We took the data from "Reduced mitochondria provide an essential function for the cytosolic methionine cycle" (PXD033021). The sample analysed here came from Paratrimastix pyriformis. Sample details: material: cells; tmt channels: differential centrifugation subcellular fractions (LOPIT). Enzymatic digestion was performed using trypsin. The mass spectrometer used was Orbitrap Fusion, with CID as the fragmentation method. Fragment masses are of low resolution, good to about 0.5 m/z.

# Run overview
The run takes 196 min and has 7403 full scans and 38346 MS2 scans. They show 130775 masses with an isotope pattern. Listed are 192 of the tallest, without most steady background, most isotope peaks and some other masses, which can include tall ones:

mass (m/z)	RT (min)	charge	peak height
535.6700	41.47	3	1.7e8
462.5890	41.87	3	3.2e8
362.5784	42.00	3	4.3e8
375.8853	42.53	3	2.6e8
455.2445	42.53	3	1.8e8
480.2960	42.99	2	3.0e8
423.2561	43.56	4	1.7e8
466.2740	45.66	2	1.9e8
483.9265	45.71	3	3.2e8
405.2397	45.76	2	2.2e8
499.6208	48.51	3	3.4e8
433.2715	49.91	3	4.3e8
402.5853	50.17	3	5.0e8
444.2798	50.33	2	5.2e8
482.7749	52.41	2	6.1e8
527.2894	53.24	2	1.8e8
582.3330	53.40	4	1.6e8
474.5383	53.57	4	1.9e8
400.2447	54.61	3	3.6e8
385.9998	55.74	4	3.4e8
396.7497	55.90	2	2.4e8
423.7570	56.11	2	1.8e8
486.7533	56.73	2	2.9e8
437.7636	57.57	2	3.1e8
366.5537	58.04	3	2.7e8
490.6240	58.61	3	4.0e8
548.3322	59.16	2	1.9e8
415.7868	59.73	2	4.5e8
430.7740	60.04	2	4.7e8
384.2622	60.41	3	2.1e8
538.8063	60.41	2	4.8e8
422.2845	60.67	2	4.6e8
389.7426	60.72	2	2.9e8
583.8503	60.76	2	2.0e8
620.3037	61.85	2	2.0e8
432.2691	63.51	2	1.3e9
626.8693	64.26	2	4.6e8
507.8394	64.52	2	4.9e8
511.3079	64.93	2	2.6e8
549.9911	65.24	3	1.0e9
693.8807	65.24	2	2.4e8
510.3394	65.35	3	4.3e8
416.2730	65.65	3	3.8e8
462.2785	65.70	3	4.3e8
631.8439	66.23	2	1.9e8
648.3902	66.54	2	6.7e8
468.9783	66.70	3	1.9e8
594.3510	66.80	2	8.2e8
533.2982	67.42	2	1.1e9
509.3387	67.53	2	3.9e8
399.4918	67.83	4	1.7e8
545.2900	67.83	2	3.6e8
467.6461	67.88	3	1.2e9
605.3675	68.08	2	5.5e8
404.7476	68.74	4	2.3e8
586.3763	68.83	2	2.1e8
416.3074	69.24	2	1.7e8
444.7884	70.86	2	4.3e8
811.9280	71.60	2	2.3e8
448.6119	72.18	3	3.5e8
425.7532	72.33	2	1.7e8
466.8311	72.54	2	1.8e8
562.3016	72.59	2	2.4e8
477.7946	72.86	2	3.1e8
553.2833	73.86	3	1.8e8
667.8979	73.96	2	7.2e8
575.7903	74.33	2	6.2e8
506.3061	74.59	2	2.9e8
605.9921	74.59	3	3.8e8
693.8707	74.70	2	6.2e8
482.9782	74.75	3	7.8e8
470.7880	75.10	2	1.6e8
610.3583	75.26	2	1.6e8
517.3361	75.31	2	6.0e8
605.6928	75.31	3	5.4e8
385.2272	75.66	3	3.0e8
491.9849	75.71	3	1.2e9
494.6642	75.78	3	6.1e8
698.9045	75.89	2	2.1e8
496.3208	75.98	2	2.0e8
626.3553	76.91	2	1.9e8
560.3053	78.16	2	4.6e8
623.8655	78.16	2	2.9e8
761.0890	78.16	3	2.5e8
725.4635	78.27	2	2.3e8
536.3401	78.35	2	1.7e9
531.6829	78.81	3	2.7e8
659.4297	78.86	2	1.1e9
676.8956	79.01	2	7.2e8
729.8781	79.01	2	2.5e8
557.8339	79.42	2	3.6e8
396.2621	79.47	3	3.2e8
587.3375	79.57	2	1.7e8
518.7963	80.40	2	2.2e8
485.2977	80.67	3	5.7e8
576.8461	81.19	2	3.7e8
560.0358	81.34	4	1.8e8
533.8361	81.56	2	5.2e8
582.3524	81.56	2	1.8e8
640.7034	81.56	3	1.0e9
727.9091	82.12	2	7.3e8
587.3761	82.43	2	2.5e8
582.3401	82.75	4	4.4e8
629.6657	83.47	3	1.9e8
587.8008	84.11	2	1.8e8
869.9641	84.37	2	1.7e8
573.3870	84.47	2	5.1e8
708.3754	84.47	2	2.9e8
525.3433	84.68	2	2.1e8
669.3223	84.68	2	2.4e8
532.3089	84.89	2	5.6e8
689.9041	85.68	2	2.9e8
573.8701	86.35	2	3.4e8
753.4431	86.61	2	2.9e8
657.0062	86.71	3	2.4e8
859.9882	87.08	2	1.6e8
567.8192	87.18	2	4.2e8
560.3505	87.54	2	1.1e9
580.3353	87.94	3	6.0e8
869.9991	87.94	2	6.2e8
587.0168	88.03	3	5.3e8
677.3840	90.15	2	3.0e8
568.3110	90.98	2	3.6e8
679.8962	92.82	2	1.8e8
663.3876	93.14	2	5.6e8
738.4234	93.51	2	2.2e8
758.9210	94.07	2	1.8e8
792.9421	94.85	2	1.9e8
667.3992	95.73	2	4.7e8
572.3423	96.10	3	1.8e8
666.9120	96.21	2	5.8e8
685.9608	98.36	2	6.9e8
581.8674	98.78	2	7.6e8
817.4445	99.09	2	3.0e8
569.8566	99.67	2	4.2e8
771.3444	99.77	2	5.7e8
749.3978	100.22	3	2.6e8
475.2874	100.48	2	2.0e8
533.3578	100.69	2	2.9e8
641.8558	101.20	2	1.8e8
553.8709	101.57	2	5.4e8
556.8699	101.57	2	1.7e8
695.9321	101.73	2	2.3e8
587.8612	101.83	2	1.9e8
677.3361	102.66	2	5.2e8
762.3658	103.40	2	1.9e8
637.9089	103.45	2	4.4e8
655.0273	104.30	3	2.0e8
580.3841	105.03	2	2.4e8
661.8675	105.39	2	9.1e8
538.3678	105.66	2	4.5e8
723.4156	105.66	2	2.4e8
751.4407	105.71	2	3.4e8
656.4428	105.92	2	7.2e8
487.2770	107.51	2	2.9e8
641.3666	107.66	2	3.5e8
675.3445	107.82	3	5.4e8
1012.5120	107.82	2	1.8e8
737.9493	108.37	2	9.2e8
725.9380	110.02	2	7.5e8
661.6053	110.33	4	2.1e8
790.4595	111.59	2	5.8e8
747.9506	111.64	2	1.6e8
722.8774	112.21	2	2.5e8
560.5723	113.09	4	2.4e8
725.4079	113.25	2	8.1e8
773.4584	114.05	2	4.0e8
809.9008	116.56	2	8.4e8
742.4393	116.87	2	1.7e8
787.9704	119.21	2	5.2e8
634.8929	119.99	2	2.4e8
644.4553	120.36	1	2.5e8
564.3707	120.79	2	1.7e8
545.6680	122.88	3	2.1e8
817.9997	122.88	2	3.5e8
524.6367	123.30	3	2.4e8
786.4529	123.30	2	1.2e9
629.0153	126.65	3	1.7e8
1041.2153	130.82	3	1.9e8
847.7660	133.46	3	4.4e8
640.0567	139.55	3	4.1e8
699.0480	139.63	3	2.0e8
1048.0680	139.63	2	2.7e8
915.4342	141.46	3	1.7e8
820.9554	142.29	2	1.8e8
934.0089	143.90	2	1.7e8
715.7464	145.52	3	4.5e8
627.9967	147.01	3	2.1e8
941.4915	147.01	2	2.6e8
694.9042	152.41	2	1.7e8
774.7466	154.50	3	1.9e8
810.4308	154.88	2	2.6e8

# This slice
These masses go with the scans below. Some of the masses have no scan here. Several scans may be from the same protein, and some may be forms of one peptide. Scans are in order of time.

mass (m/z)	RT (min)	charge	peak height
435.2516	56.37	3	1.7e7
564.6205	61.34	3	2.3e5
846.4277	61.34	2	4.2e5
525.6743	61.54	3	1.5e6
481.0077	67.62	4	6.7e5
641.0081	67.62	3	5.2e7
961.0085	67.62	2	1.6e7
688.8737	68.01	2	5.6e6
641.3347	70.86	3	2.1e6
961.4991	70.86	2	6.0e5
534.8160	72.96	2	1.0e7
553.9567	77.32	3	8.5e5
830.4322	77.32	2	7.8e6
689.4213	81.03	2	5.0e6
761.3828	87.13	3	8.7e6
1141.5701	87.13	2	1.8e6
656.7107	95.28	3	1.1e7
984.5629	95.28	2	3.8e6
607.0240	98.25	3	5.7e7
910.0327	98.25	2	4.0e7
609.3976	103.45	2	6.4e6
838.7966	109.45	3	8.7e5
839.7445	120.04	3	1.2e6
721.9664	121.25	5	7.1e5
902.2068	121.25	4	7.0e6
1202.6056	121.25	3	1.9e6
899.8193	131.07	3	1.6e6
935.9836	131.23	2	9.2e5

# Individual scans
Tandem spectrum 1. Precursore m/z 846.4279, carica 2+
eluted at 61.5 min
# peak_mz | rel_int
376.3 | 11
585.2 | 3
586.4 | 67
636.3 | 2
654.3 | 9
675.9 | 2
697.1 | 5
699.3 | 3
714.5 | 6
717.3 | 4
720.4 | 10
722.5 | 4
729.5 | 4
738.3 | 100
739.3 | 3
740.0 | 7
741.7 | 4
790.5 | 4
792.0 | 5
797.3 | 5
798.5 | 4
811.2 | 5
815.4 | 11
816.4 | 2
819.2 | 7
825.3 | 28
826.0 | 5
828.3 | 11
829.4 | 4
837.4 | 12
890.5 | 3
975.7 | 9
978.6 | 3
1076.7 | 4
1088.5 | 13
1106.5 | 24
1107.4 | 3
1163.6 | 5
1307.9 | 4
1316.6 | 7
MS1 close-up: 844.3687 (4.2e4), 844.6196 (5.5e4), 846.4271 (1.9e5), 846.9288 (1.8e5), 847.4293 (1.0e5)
Sequences that fit: {"DTPAGSSTC[Carbamidomethyl]TQPLK[TMT6plex]": "99%"}
From: Tenascin (PAPYR_951, A0ABQ8UT77)
Assigned peaks: 376.3 is y(1); 586.4 is y(3); 714.5 is y(4); 815.4 is y(5); 975.7 is y(6); 1076.7 is y(7); 1163.6 is y(8); 654.3 is y(10)^2; 738.3 is y(12)^2; 717.3 is b(8); 1106.5 is b(11); 1316.6 is b(13); 699.3 is b(8)-H2O; 1088.5 is b(11)-H2O; 837.4 is parent-H2O^2; 816.4 is y(5) M+1; 1107.4 is b(11) M+1

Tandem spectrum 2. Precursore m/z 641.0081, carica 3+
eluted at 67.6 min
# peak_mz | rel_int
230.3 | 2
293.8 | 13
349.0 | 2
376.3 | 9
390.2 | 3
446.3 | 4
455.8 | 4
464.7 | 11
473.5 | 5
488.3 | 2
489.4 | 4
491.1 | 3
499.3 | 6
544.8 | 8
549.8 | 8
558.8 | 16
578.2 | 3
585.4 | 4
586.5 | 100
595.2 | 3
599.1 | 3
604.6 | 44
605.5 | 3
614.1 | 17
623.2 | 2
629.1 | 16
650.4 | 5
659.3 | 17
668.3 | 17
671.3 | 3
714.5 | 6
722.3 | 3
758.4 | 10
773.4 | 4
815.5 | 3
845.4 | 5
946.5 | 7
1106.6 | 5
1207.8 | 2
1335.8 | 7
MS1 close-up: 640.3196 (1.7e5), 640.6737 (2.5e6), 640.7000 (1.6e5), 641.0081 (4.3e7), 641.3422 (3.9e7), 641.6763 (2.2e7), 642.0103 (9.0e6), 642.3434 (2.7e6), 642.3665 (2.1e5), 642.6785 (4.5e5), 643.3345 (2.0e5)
Relative to scan 1, this peptide measures about 229.16 Da heavier. Recurring here: that scan's y(1), y(3), y(4) and y(5). Moved by the same mass: that scan's b(8) to 946.5, b(11) to 1335.8.
Sequences that fit: {"[TMT6plex]-DTPAGSSTC[Carbamidomethyl]TQPLK[TMT6plex]": "99%"}
From: Tenascin (PAPYR_951, A0ABQ8UT77)
Assigned peaks: 376.3 is y(1); 489.4 is y(2); 586.5 is y(3); 293.8 is y(3)^2; 714.5 is y(4); 815.5 is y(5); 488.3 is y(6)^2; 446.3 is b(2); 671.3 is b(5); 758.4 is b(6); 845.4 is b(7); 946.5 is b(8); 1106.6 is b(9); 604.6 is b(10)^2; 1335.8 is b(11); 668.3 is b(11)^2; 773.4 is b(13)^2; 464.7 is b(8)-H2O^2; 544.8 is b(9)-H2O^2; 595.2 is b(10)-H2O^2; 659.3 is b(11)-H2O^2

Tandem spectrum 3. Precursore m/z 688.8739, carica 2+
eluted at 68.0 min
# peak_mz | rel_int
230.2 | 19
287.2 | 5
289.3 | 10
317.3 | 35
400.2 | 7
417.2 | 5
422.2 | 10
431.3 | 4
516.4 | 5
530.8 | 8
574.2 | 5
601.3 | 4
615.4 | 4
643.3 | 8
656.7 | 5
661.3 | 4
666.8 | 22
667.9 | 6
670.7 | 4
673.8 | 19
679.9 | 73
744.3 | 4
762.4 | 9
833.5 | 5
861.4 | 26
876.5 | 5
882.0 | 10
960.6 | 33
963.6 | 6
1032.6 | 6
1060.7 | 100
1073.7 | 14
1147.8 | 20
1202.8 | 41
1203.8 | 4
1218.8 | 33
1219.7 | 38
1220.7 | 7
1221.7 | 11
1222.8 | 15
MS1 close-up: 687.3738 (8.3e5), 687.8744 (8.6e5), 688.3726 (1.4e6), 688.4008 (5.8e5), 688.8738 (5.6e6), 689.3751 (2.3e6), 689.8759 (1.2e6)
Sequences that fit: {"[TMT6plex]-SPSC[Carbamidomethyl]TVVLER": "99%"}
From: Tenascin (PAPYR_951, A0ABQ8UT77)
Assigned peaks: 417.2 is y(3); 516.4 is y(4); 615.4 is y(5); 876.5 is y(7); 963.6 is y(8); 1060.7 is y(9); 530.8 is y(9)^2; 317.3 is b(1); 661.3 is b(4); 762.4 is b(5); 861.4 is b(6); 960.6 is b(7); 1073.7 is b(8); 1202.8 is b(9); 287.2 is y(2)-NH3; 400.2 is y(3)-NH3; 643.3 is b(4)-H2O; 289.3 is a(1); 833.5 is a(6); 679.9 is parent-H2O^2; 1203.8 is b(9) M+1

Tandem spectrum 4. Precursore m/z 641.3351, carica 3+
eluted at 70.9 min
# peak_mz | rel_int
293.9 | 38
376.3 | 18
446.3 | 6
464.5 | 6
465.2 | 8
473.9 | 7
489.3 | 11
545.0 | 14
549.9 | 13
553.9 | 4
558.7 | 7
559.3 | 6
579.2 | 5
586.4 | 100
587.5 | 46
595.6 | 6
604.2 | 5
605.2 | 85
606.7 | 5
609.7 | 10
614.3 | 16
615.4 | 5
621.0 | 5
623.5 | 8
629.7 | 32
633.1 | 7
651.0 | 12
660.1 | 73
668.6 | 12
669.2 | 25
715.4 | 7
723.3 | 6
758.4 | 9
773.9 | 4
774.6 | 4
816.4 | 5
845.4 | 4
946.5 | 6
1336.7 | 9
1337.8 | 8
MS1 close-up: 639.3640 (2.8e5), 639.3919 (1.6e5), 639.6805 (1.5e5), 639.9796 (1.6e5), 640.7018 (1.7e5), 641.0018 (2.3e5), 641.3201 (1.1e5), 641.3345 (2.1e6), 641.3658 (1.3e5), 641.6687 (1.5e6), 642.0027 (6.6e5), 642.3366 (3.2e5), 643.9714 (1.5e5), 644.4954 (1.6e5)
Compared with scan 2, the neutral mass is about 0.98 Da heavier. The peaks in common include that scan's b(7), b(8), b(10)^2, b(13)^2, y(1), y(2), y(3) and y(3)^2.
Sequences that fit: {"[TMT6plex]-DTPAGSSTC[Carbamidomethyl]TQ[Deamidated]PLK[TMT6plex]": "98%"}
From: Tenascin (PAPYR_951, A0ABQ8UT77)
Assigned peaks: 376.3 is y(1); 489.3 is y(2); 586.4 is y(3); 293.9 is y(3)^2; 715.4 is y(4); 816.4 is y(5); 446.3 is b(2); 614.3 is b(4); 758.4 is b(6); 845.4 is b(7); 946.5 is b(8); 473.9 is b(8)^2; 553.9 is b(9)^2; 604.2 is b(10)^2; 1336.7 is b(11); 669.2 is b(11)^2; 773.9 is b(13)^2; 545.0 is b(9)-H2O^2; 660.1 is b(11)-H2O^2; 587.5 is y(3) M+1; 615.4 is b(4) M+1; 1337.8 is b(11) M+1

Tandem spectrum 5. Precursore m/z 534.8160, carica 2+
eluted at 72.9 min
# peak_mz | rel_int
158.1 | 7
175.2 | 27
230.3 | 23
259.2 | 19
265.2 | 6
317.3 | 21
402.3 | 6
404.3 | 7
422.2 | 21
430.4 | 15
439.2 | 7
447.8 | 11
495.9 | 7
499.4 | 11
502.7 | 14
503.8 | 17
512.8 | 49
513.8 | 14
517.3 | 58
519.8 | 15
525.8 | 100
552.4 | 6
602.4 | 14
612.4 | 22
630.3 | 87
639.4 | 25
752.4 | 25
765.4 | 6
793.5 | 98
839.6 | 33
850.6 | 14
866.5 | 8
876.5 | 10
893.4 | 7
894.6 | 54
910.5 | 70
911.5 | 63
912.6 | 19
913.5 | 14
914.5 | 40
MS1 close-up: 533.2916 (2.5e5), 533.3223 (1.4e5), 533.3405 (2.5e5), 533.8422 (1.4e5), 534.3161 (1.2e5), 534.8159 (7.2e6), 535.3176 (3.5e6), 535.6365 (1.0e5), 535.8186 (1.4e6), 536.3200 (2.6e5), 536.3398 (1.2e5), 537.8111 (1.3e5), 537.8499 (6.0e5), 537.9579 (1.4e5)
Sequences that fit: {"[TMT6plex]-SLSIYTR": "99%"}
From: Tenascin (PAPYR_951, A0ABQ8UT77)
Assigned peaks: 175.2 is y(1); 439.2 is y(3); 552.4 is y(4); 639.4 is y(5); 752.4 is y(6); 317.3 is b(1); 430.4 is b(2); 517.3 is b(3); 630.3 is b(4); 793.5 is b(5); 894.6 is b(6); 158.1 is y(1)-NH3; 259.2 is y(2)-NH3; 422.2 is y(3)-NH3; 499.4 is b(3)-H2O; 612.4 is b(4)-H2O; 876.5 is b(6)-H2O; 402.3 is a(2); 602.4 is a(4); 765.4 is a(5); 866.5 is a(6); 525.8 is parent-H2O^2

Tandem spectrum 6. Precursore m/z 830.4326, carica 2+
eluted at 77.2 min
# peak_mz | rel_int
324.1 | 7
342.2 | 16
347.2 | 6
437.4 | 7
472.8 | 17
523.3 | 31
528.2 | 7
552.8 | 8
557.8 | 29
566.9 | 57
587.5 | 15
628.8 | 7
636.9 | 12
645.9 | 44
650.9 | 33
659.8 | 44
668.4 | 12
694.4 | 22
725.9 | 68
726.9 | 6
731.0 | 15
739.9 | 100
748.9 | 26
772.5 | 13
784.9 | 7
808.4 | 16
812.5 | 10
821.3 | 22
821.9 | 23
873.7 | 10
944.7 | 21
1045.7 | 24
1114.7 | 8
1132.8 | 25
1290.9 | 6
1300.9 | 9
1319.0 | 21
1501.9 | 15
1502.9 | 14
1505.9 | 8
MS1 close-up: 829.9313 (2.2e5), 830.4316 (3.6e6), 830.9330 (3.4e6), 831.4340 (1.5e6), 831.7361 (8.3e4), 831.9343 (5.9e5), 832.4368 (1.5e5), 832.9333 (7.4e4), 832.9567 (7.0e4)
Sequences that fit: {"[TMT6plex]-K[TMT6plex]GQTATSWC[Carbamidomethyl]Y": "99%"}
From: Tenascin (PAPYR_951, A0ABQ8UT77)
Assigned peaks: 342.2 is y(2); 528.2 is y(3); 587.5 is b(1); 772.5 is b(3); 873.7 is b(4); 944.7 is b(5); 472.8 is b(5)^2; 1045.7 is b(6); 523.3 is b(6)^2; 1132.8 is b(7); 566.9 is b(7)^2; 1319.0 is b(8); 659.8 is b(8)^2; 739.9 is b(9)^2; 324.1 is y(2)-H2O; 1114.7 is b(7)-H2O; 1300.9 is b(8)-H2O; 1290.9 is a(8); 821.3 is parent-H2O^2

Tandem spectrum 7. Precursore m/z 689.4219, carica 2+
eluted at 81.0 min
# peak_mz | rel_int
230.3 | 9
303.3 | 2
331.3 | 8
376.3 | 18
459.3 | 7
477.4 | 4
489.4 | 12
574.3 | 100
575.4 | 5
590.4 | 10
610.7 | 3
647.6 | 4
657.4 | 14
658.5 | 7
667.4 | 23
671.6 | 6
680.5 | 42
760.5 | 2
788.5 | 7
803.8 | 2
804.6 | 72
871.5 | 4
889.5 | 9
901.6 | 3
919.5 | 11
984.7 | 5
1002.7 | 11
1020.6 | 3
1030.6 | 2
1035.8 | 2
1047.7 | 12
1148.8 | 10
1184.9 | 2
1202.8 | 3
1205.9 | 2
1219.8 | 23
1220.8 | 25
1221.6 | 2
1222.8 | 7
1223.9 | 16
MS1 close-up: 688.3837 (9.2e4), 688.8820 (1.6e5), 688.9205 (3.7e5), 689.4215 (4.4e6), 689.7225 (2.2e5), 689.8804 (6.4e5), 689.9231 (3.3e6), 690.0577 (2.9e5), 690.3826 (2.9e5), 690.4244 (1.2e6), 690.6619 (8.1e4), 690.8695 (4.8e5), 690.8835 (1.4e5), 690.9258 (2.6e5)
Sequences that fit: {"[TMT6plex]-TQDITTLK[TMT6plex]": "99%"}
From: Tenascin (PAPYR_951, A0ABQ8UT77)
Assigned peaks: 376.3 is y(1); 489.4 is y(2); 590.4 is y(3); 804.6 is y(5); 919.5 is y(6); 1047.7 is y(7); 331.3 is b(1); 459.3 is b(2); 574.3 is b(3); 788.5 is b(5); 889.5 is b(6); 1002.7 is b(7); 901.6 is y(6)-H2O; 1030.6 is y(7)-NH3; 871.5 is b(6)-H2O; 984.7 is b(7)-H2O; 303.3 is a(1); 760.5 is a(5); 680.5 is parent-H2O^2; 575.4 is b(3) M+1

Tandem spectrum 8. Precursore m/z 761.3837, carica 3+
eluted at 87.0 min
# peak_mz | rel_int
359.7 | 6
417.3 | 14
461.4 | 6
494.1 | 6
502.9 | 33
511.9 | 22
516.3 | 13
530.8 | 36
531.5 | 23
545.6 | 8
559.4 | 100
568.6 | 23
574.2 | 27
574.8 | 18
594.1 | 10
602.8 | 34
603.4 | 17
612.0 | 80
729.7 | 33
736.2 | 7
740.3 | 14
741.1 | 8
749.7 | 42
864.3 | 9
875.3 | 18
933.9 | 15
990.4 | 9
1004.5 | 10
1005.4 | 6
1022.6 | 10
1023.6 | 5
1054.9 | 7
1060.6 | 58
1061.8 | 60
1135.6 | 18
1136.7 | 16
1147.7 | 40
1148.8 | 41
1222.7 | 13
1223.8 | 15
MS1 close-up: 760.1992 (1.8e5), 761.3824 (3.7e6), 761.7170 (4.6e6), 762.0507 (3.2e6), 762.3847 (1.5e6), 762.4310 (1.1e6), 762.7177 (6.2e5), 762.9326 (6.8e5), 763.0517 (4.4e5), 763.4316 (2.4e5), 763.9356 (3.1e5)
Against scan 3, this peptide measures about 905.40 Da heavier. The peaks in common include scan 3's y(3), y(4), y(9) and y(9)^2. Shifted by that mass: that scan's b(1) to 1222.7 (b(10) here).
Sequences that fit: {"[TMT6plex]-GTC[Carbamidomethyl]STQGTLSPSC[Carbamidomethyl]TVVLER": "90%"}
From: Tenascin (PAPYR_951, A0ABQ8UT77)
Assigned peaks: 417.3 is y(3); 516.3 is y(4); 1060.6 is y(9); 530.8 is y(9)^2; 1147.7 is y(10); 574.2 is y(10)^2; 736.2 is b(5); 461.4 is b(7)^2; 1022.6 is b(8); 511.9 is b(8)^2; 1135.6 is b(9); 568.6 is b(9)^2; 1222.7 is b(10); 612.0 is b(10)^2; 933.9 is b(16)^2; 1054.9 is b(18)^2; 1004.5 is b(8)-H2O; 559.4 is b(9)-H2O^2; 602.8 is b(10)-H2O^2; 1023.6 is b(8) M+1

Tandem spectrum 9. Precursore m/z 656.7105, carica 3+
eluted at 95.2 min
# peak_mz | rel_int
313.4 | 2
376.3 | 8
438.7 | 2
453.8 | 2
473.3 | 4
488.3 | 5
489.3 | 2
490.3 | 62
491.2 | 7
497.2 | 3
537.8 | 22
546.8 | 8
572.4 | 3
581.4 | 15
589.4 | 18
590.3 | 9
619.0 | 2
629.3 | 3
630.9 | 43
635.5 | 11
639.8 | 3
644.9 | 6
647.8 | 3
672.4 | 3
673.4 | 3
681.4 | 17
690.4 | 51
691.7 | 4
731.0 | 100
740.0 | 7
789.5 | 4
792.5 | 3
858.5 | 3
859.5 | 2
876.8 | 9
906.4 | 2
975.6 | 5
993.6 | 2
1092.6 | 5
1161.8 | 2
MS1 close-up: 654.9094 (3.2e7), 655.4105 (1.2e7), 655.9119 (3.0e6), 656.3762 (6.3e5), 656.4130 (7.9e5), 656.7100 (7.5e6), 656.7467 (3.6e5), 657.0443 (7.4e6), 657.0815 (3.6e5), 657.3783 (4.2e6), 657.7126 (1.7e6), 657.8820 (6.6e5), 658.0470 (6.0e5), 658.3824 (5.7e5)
Sequences that fit: {"[TMT6plex]-VSNVYGGSVSVTVNK[TMT6plex]": "99%"}
From: Tenascin (PAPYR_951, A0ABQ8UT77)
Assigned peaks: 376.3 is y(1); 490.3 is y(2); 589.4 is y(3); 690.4 is y(4); 789.5 is y(5); 975.6 is y(7); 629.3 is b(4); 792.5 is b(5); 906.4 is b(7); 993.6 is b(8); 497.2 is b(8)^2; 1092.6 is b(9); 546.8 is b(9)^2; 639.8 is b(11)^2; 740.0 is b(13)^2; 473.3 is y(2)-NH3; 572.4 is y(3)-NH3; 672.4 is y(4)-H2O; 858.5 is y(6)-H2O; 537.8 is b(9)-H2O^2; 581.4 is b(10)-H2O^2; 630.9 is b(11)-H2O^2; 681.4 is b(12)-H2O^2; 731.0 is b(13)-H2O^2; 491.2 is y(2) M+1

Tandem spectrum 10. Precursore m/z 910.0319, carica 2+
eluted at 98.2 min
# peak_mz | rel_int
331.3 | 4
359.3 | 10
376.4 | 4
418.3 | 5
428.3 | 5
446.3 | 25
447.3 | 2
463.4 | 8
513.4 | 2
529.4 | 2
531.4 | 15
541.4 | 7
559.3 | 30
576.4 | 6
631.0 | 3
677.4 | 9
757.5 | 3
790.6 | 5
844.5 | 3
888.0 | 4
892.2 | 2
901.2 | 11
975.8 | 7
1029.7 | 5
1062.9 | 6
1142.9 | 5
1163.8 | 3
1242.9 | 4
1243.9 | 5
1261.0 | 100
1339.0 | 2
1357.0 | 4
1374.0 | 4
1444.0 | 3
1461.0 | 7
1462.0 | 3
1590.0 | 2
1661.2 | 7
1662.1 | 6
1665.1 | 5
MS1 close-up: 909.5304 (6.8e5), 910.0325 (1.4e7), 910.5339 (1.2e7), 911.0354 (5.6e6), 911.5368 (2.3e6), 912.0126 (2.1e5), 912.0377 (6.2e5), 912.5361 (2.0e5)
Sequences that fit: {"[TMT6plex]-ESIPTSGQLTLSK[TMT6plex]": "99%"}
From: Tenascin (PAPYR_951, A0ABQ8UT77)
Assigned peaks: 376.4 is y(1); 463.4 is y(2); 576.4 is y(3); 677.4 is y(4); 790.6 is y(5); 975.8 is y(7); 1062.9 is y(8); 1163.8 is y(9); 1261.0 is y(10); 631.0 is y(10)^2; 1374.0 is y(11); 1461.0 is y(12); 359.3 is b(1); 446.3 is b(2); 559.3 is b(3); 757.5 is b(5); 844.5 is b(6); 1029.7 is b(8); 1142.9 is b(9); 1242.9 is y(10)-H2O; 428.3 is b(2)-H2O; 541.4 is b(3)-H2O; 1339.0 is b(11)-H2O; 331.3 is a(1); 418.3 is a(2); 531.4 is a(3); 901.2 is parent-H2O^2; 447.3 is b(2) M+1; 1462.0 is y(12) M+1

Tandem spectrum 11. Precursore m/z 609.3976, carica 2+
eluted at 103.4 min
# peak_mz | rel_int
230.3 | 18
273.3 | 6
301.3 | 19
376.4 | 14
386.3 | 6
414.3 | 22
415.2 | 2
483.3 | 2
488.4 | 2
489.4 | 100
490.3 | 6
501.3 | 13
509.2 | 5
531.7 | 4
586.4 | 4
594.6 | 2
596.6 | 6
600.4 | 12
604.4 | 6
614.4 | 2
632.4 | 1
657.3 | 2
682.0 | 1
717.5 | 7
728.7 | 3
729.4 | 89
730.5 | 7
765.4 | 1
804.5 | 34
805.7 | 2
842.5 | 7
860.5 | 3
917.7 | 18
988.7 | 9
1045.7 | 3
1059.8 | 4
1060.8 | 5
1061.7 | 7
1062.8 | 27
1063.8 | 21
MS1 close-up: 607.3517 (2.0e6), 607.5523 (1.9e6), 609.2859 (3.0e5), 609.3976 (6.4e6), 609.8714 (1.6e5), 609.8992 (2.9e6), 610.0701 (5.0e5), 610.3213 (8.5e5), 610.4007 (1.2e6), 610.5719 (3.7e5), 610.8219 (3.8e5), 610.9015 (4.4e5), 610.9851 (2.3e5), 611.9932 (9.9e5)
Sequences that fit: {"[TMT6plex]-ALSLDLK[TMT6plex]": "90%", "[TMT6plex]-AISLDLK[TMT6plex]": "5%"}
From: a variant or close relative of Tenascin (PAPYR_951, A0ABQ8UT77)
Assigned peaks (best match): 376.4 is y(1); 489.4 is y(2); 604.4 is y(3); 717.5 is y(4); 804.5 is y(5); 917.7 is y(6); 301.3 is b(1); 414.3 is b(2); 501.3 is b(3); 614.4 is b(4); 729.4 is b(5); 842.5 is b(6); 483.3 is b(3)-H2O; 273.3 is a(1); 386.3 is a(2); 600.4 is parent-H2O^2; 415.2 is b(2) M+1; 490.3 is y(2) M+1; 730.5 is b(5) M+1; 805.7 is y(5) M+1

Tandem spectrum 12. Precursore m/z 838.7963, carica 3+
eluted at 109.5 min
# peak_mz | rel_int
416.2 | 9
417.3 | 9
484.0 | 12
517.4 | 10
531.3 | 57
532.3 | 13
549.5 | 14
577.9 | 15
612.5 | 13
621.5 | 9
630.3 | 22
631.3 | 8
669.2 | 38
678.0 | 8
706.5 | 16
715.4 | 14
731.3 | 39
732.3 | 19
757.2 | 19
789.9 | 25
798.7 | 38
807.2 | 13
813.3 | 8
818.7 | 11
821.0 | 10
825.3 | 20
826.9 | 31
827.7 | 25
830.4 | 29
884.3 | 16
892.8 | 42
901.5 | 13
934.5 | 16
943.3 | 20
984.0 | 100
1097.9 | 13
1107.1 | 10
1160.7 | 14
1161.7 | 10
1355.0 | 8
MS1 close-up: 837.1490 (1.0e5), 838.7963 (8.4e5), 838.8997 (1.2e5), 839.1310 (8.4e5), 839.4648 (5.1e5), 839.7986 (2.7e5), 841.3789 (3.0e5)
Sequences that fit: {"[TMT6plex]-SVTPTPTALGSIGTTAVTVNNQR": "99%"}
From: Tenascin (PAPYR_951, A0ABQ8UT77)
Assigned peaks: 417.3 is y(3); 531.3 is y(4); 630.3 is y(5); 731.3 is y(6); 830.4 is y(7); 901.5 is y(8); 1160.7 is y(11); 416.2 is b(2); 517.4 is b(3); 715.4 is b(5); 549.5 is b(9)^2; 577.9 is b(10)^2; 621.5 is b(11)^2; 678.0 is b(12)^2; 706.5 is b(13)^2; 892.8 is b(17)^2; 943.3 is b(18)^2; 813.3 is y(7)-NH3; 612.5 is b(11)-H2O^2; 669.2 is b(12)-H2O^2; 798.7 is b(15)-H2O^2; 984.0 is b(19)-H2O^2; 757.2 is b(14)^2 or y(15)-H2O^2; 532.3 is y(4) M+1; 631.3 is y(5) M+1; 732.3 is y(6) M+1; 1161.7 is y(11) M+1

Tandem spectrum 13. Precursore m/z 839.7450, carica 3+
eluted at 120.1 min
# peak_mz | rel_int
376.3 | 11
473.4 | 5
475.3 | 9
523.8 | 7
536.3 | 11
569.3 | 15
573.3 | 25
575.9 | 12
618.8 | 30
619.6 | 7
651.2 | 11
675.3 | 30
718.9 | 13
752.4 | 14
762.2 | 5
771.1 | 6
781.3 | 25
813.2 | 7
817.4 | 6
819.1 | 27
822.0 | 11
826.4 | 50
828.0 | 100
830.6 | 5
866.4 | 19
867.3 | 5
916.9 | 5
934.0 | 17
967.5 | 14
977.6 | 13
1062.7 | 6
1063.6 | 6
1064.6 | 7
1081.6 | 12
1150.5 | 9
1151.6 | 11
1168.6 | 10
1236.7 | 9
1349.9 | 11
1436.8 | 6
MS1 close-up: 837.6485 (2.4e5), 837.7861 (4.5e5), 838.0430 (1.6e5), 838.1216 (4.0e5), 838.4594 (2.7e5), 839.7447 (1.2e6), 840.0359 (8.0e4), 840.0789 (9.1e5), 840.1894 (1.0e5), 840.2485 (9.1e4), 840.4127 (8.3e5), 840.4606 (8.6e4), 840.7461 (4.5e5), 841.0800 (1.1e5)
Sequences that fit: {"[TMT6plex]-C[Carbamidomethyl]YDLPVC[Carbamidomethyl]VLSNTNTDC[Carbamidomethyl]K[TMT6plex]": "99%"}
From: Tenascin (PAPYR_951, A0ABQ8UT77)
Assigned peaks: 376.3 is y(1); 536.3 is y(2); 651.2 is y(3); 752.4 is y(4); 866.4 is y(5); 967.5 is y(6); 1081.6 is y(7); 1168.6 is y(8); 771.1 is y(11)^2; 781.3 is b(4); 977.6 is b(6); 1236.7 is b(8); 618.8 is b(8)^2; 1349.9 is b(9); 675.3 is b(9)^2; 1436.8 is b(10); 718.9 is b(10)^2; 826.4 is b(12)^2; 934.0 is b(14)^2; 1063.6 is y(7)-H2O; 1150.5 is y(8)-H2O; 1151.6 is y(8)-NH3; 575.9 is y(8)-H2O^2; 817.4 is b(12)-H2O^2; 1062.7 is b(16)-H2O^2; 867.3 is y(5) M+1

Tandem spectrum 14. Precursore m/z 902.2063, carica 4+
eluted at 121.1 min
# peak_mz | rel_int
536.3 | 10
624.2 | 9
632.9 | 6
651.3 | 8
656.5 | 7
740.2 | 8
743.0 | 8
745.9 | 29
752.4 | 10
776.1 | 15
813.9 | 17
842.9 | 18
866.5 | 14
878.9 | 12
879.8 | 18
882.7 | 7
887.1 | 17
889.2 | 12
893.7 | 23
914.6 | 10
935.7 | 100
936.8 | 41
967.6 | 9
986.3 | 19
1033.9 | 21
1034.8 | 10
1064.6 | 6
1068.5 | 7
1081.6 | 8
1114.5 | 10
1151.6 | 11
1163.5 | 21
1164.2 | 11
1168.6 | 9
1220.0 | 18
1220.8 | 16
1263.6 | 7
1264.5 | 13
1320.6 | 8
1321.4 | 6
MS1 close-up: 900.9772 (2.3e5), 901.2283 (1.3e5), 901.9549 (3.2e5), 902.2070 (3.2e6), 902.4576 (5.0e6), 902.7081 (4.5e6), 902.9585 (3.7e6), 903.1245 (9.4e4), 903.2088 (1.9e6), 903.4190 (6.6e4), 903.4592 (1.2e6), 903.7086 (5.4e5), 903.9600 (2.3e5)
Relative to scan 13, the neutral mass is about 1088.58 Da heavier. Recurring here: scan 13's y(2), y(3), y(4), y(5), y(6), y(7) and y(8). Moved by the same mass, divided by the ion's charge: that scan's b(8)^2 to 1163.5 (b(16)^2 here), b(9)^2 to 1220.0 (b(17)^2 here).
Sequences that fit: {"[TMT6plex]-K[TMT6plex]GQTATSWC[Carbamidomethyl]YDLPVC[Carbamidomethyl]VLSNTNTDC[Carbamidomethyl]K[TMT6plex]": "99%"}
From: Tenascin (PAPYR_951, A0ABQ8UT77)
Assigned peaks: 536.3 is y(2); 651.3 is y(3); 752.4 is y(4); 866.5 is y(5); 967.6 is y(6); 1081.6 is y(7); 1168.6 is y(8); 740.2 is b(9)^2; 878.9 is b(11)^2; 935.7 is b(12)^2; 1033.9 is b(14)^2; 1163.5 is b(16)^2; 1220.0 is b(17)^2; 1320.6 is b(19)^2

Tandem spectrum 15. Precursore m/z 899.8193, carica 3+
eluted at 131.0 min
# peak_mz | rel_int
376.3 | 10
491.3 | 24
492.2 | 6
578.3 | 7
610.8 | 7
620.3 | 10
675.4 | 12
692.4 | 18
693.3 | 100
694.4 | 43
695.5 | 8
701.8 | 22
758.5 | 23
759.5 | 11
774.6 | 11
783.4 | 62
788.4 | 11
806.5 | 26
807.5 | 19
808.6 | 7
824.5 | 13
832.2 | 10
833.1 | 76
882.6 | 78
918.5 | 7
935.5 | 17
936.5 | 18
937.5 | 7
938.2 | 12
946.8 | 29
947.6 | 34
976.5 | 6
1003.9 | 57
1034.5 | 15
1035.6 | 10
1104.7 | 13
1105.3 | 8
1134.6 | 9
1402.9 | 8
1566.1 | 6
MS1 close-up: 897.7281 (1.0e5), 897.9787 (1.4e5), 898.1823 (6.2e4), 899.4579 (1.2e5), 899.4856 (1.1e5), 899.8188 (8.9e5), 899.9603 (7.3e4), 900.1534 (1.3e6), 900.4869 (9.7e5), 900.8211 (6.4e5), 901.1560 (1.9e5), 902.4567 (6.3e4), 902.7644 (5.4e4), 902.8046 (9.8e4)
Sequences that fit: {"[TMT6plex]-LTVNTPPAN[Deamidated]TYYVVELNSDK[TMT6plex]": "45%", "[TMT6plex]-LTVN[Deamidated]TPPANTYYVVELNSDK[TMT6plex]": "30%", "[TMT6plex]-LTVNTPPANTYYVVELN[Deamidated]SDK[TMT6plex]": "10%"}
From: Tenascin (PAPYR_951, A0ABQ8UT77), if the peptide is right
Assigned peaks (best match): 376.3 is y(1); 491.3 is y(2); 578.3 is y(3); 692.4 is y(4); 758.5 is b(5); 620.3 is b(10)^2; 1402.9 is b(11); 701.8 is b(11)^2; 1566.1 is b(12); 783.4 is b(12)^2; 833.1 is b(13)^2; 882.6 is b(14)^2; 946.8 is b(15)^2; 1003.9 is b(16)^2; 675.4 is y(4)-NH3; 788.4 is y(5)-NH3; 935.5 is b(7)-NH3; 693.3 is b(11)-H2O^2; 774.6 is b(12)-H2O^2; 938.2 is b(15)-H2O^2; 492.2 is y(2) M+1; 759.5 is b(5) M+1

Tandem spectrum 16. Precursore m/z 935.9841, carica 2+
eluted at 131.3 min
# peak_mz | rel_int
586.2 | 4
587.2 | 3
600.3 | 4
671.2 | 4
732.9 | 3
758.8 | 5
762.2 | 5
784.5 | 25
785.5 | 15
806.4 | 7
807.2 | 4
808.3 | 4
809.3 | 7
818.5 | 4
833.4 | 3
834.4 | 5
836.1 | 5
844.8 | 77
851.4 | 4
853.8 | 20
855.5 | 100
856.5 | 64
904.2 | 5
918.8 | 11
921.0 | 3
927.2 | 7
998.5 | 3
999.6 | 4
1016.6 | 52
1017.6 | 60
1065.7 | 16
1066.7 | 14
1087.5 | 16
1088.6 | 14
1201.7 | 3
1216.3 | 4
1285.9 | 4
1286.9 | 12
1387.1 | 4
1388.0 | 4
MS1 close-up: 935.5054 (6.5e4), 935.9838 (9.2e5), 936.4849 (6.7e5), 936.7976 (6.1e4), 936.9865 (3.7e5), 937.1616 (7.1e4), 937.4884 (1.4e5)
Sequences that fit: {"[TMT6plex]-QNQALAPIGYTM[Oxidation]TAF": "99%"}
From: Tenascin (PAPYR_951, A0ABQ8UT77)
Assigned peaks: 586.2 is y(5); 806.4 is y(7); 1016.6 is y(9); 1087.5 is y(10); 600.3 is b(3); 784.5 is b(5); 855.5 is b(6); 1065.7 is b(8); 1285.9 is b(10); 998.5 is y(9)-H2O; 785.5 is b(5) M+1; 807.2 is y(7) M+1; 856.5 is b(6) M+1; 1088.6 is y(10) M+1

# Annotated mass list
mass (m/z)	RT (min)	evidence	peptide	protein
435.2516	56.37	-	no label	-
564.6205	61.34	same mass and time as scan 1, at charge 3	DTPAGSSTC[Carbamidomethyl]TQPLK[TMT6plex]	Tenascin (A0ABQ8UT77)
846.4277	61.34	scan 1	DTPAGSSTC[Carbamidomethyl]TQPLK[TMT6plex]	Tenascin (A0ABQ8UT77)
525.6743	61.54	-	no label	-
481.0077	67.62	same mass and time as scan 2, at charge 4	[TMT6plex]-DTPAGSSTC[Carbamidomethyl]TQPLK[TMT6plex]	Tenascin (A0ABQ8UT77)
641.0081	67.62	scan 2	[TMT6plex]-DTPAGSSTC[Carbamidomethyl]TQPLK[TMT6plex]	Tenascin (A0ABQ8UT77)
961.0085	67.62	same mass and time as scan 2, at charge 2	[TMT6plex]-DTPAGSSTC[Carbamidomethyl]TQPLK[TMT6plex]	Tenascin (A0ABQ8UT77)
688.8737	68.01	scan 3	[TMT6plex]-SPSC[Carbamidomethyl]TVVLER	Tenascin (A0ABQ8UT77)
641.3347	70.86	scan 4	[TMT6plex]-DTPAGSSTC[Carbamidomethyl]TQ[Deamidated]PLK[TMT6plex]	Tenascin (A0ABQ8UT77)
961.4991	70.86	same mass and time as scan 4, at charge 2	[TMT6plex]-DTPAGSSTC[Carbamidomethyl]TQ[Deamidated]PLK[TMT6plex]	Tenascin (A0ABQ8UT77)
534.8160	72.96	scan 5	[TMT6plex]-SLSIYTR	Tenascin (A0ABQ8UT77)
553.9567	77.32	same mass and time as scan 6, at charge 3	[TMT6plex]-K[TMT6plex]GQTATSWC[Carbamidomethyl]Y	Tenascin (A0ABQ8UT77)
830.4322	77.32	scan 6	[TMT6plex]-K[TMT6plex]GQTATSWC[Carbamidomethyl]Y	Tenascin (A0ABQ8UT77)
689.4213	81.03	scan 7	[TMT6plex]-TQDITTLK[TMT6plex]	Tenascin (A0ABQ8UT77)
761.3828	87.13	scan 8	[TMT6plex]-GTC[Carbamidomethyl]STQGTLSPSC[Carbamidomethyl]TVVLER	Tenascin (A0ABQ8UT77)
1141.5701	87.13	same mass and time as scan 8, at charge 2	[TMT6plex]-GTC[Carbamidomethyl]STQGTLSPSC[Carbamidomethyl]TVVLER	Tenascin (A0ABQ8UT77)
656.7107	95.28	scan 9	[TMT6plex]-VSNVYGGSVSVTVNK[TMT6plex]	Tenascin (A0ABQ8UT77)
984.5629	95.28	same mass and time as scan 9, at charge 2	[TMT6plex]-VSNVYGGSVSVTVNK[TMT6plex]	Tenascin (A0ABQ8UT77)
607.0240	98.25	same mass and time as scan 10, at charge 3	[TMT6plex]-ESIPTSGQLTLSK[TMT6plex]	Tenascin (A0ABQ8UT77)
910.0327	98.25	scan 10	[TMT6plex]-ESIPTSGQLTLSK[TMT6plex]	Tenascin (A0ABQ8UT77)
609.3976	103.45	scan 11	[TMT6plex]-ALSLDLK[TMT6plex]	a variant or close relative of Tenascin (A0ABQ8UT77)
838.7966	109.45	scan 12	[TMT6plex]-SVTPTPTALGSIGTTAVTVNNQR	Tenascin (A0ABQ8UT77)
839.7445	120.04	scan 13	[TMT6plex]-C[Carbamidomethyl]YDLPVC[Carbamidomethyl]VLSNTNTDC[Carbamidomethyl]K[TMT6plex]	Tenascin (A0ABQ8UT77)
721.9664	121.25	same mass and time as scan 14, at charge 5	[TMT6plex]-K[TMT6plex]GQTATSWC[Carbamidomethyl]YDLPVC[Carbamidomethyl]VLSNTNTDC[Carbamidomethyl]K[TMT6plex]	Tenascin (A0ABQ8UT77)
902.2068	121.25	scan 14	[TMT6plex]-K[TMT6plex]GQTATSWC[Carbamidomethyl]YDLPVC[Carbamidomethyl]VLSNTNTDC[Carbamidomethyl]K[TMT6plex]	Tenascin (A0ABQ8UT77)
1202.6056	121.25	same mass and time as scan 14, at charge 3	[TMT6plex]-K[TMT6plex]GQTATSWC[Carbamidomethyl]YDLPVC[Carbamidomethyl]VLSNTNTDC[Carbamidomethyl]K[TMT6plex]	Tenascin (A0ABQ8UT77)
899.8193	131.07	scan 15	[TMT6plex]-LTVNTPPAN[Deamidated]TYYVVELNSDK[TMT6plex] (only a guess)	Tenascin (A0ABQ8UT77), if the peptide is right
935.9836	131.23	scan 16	[TMT6plex]-QNQALAPIGYTM[Oxidation]TAF	Tenascin (A0ABQ8UT77)

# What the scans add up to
- Scans 1, 2, 3, 4, 5, 6, 7, 8, 9, 10, 11, 12, 13, 14 and 16: 13 peptides of Tenascin (PAPYR_951, A0ABQ8UT77) or of its close relatives. Scan 15 may belong here too.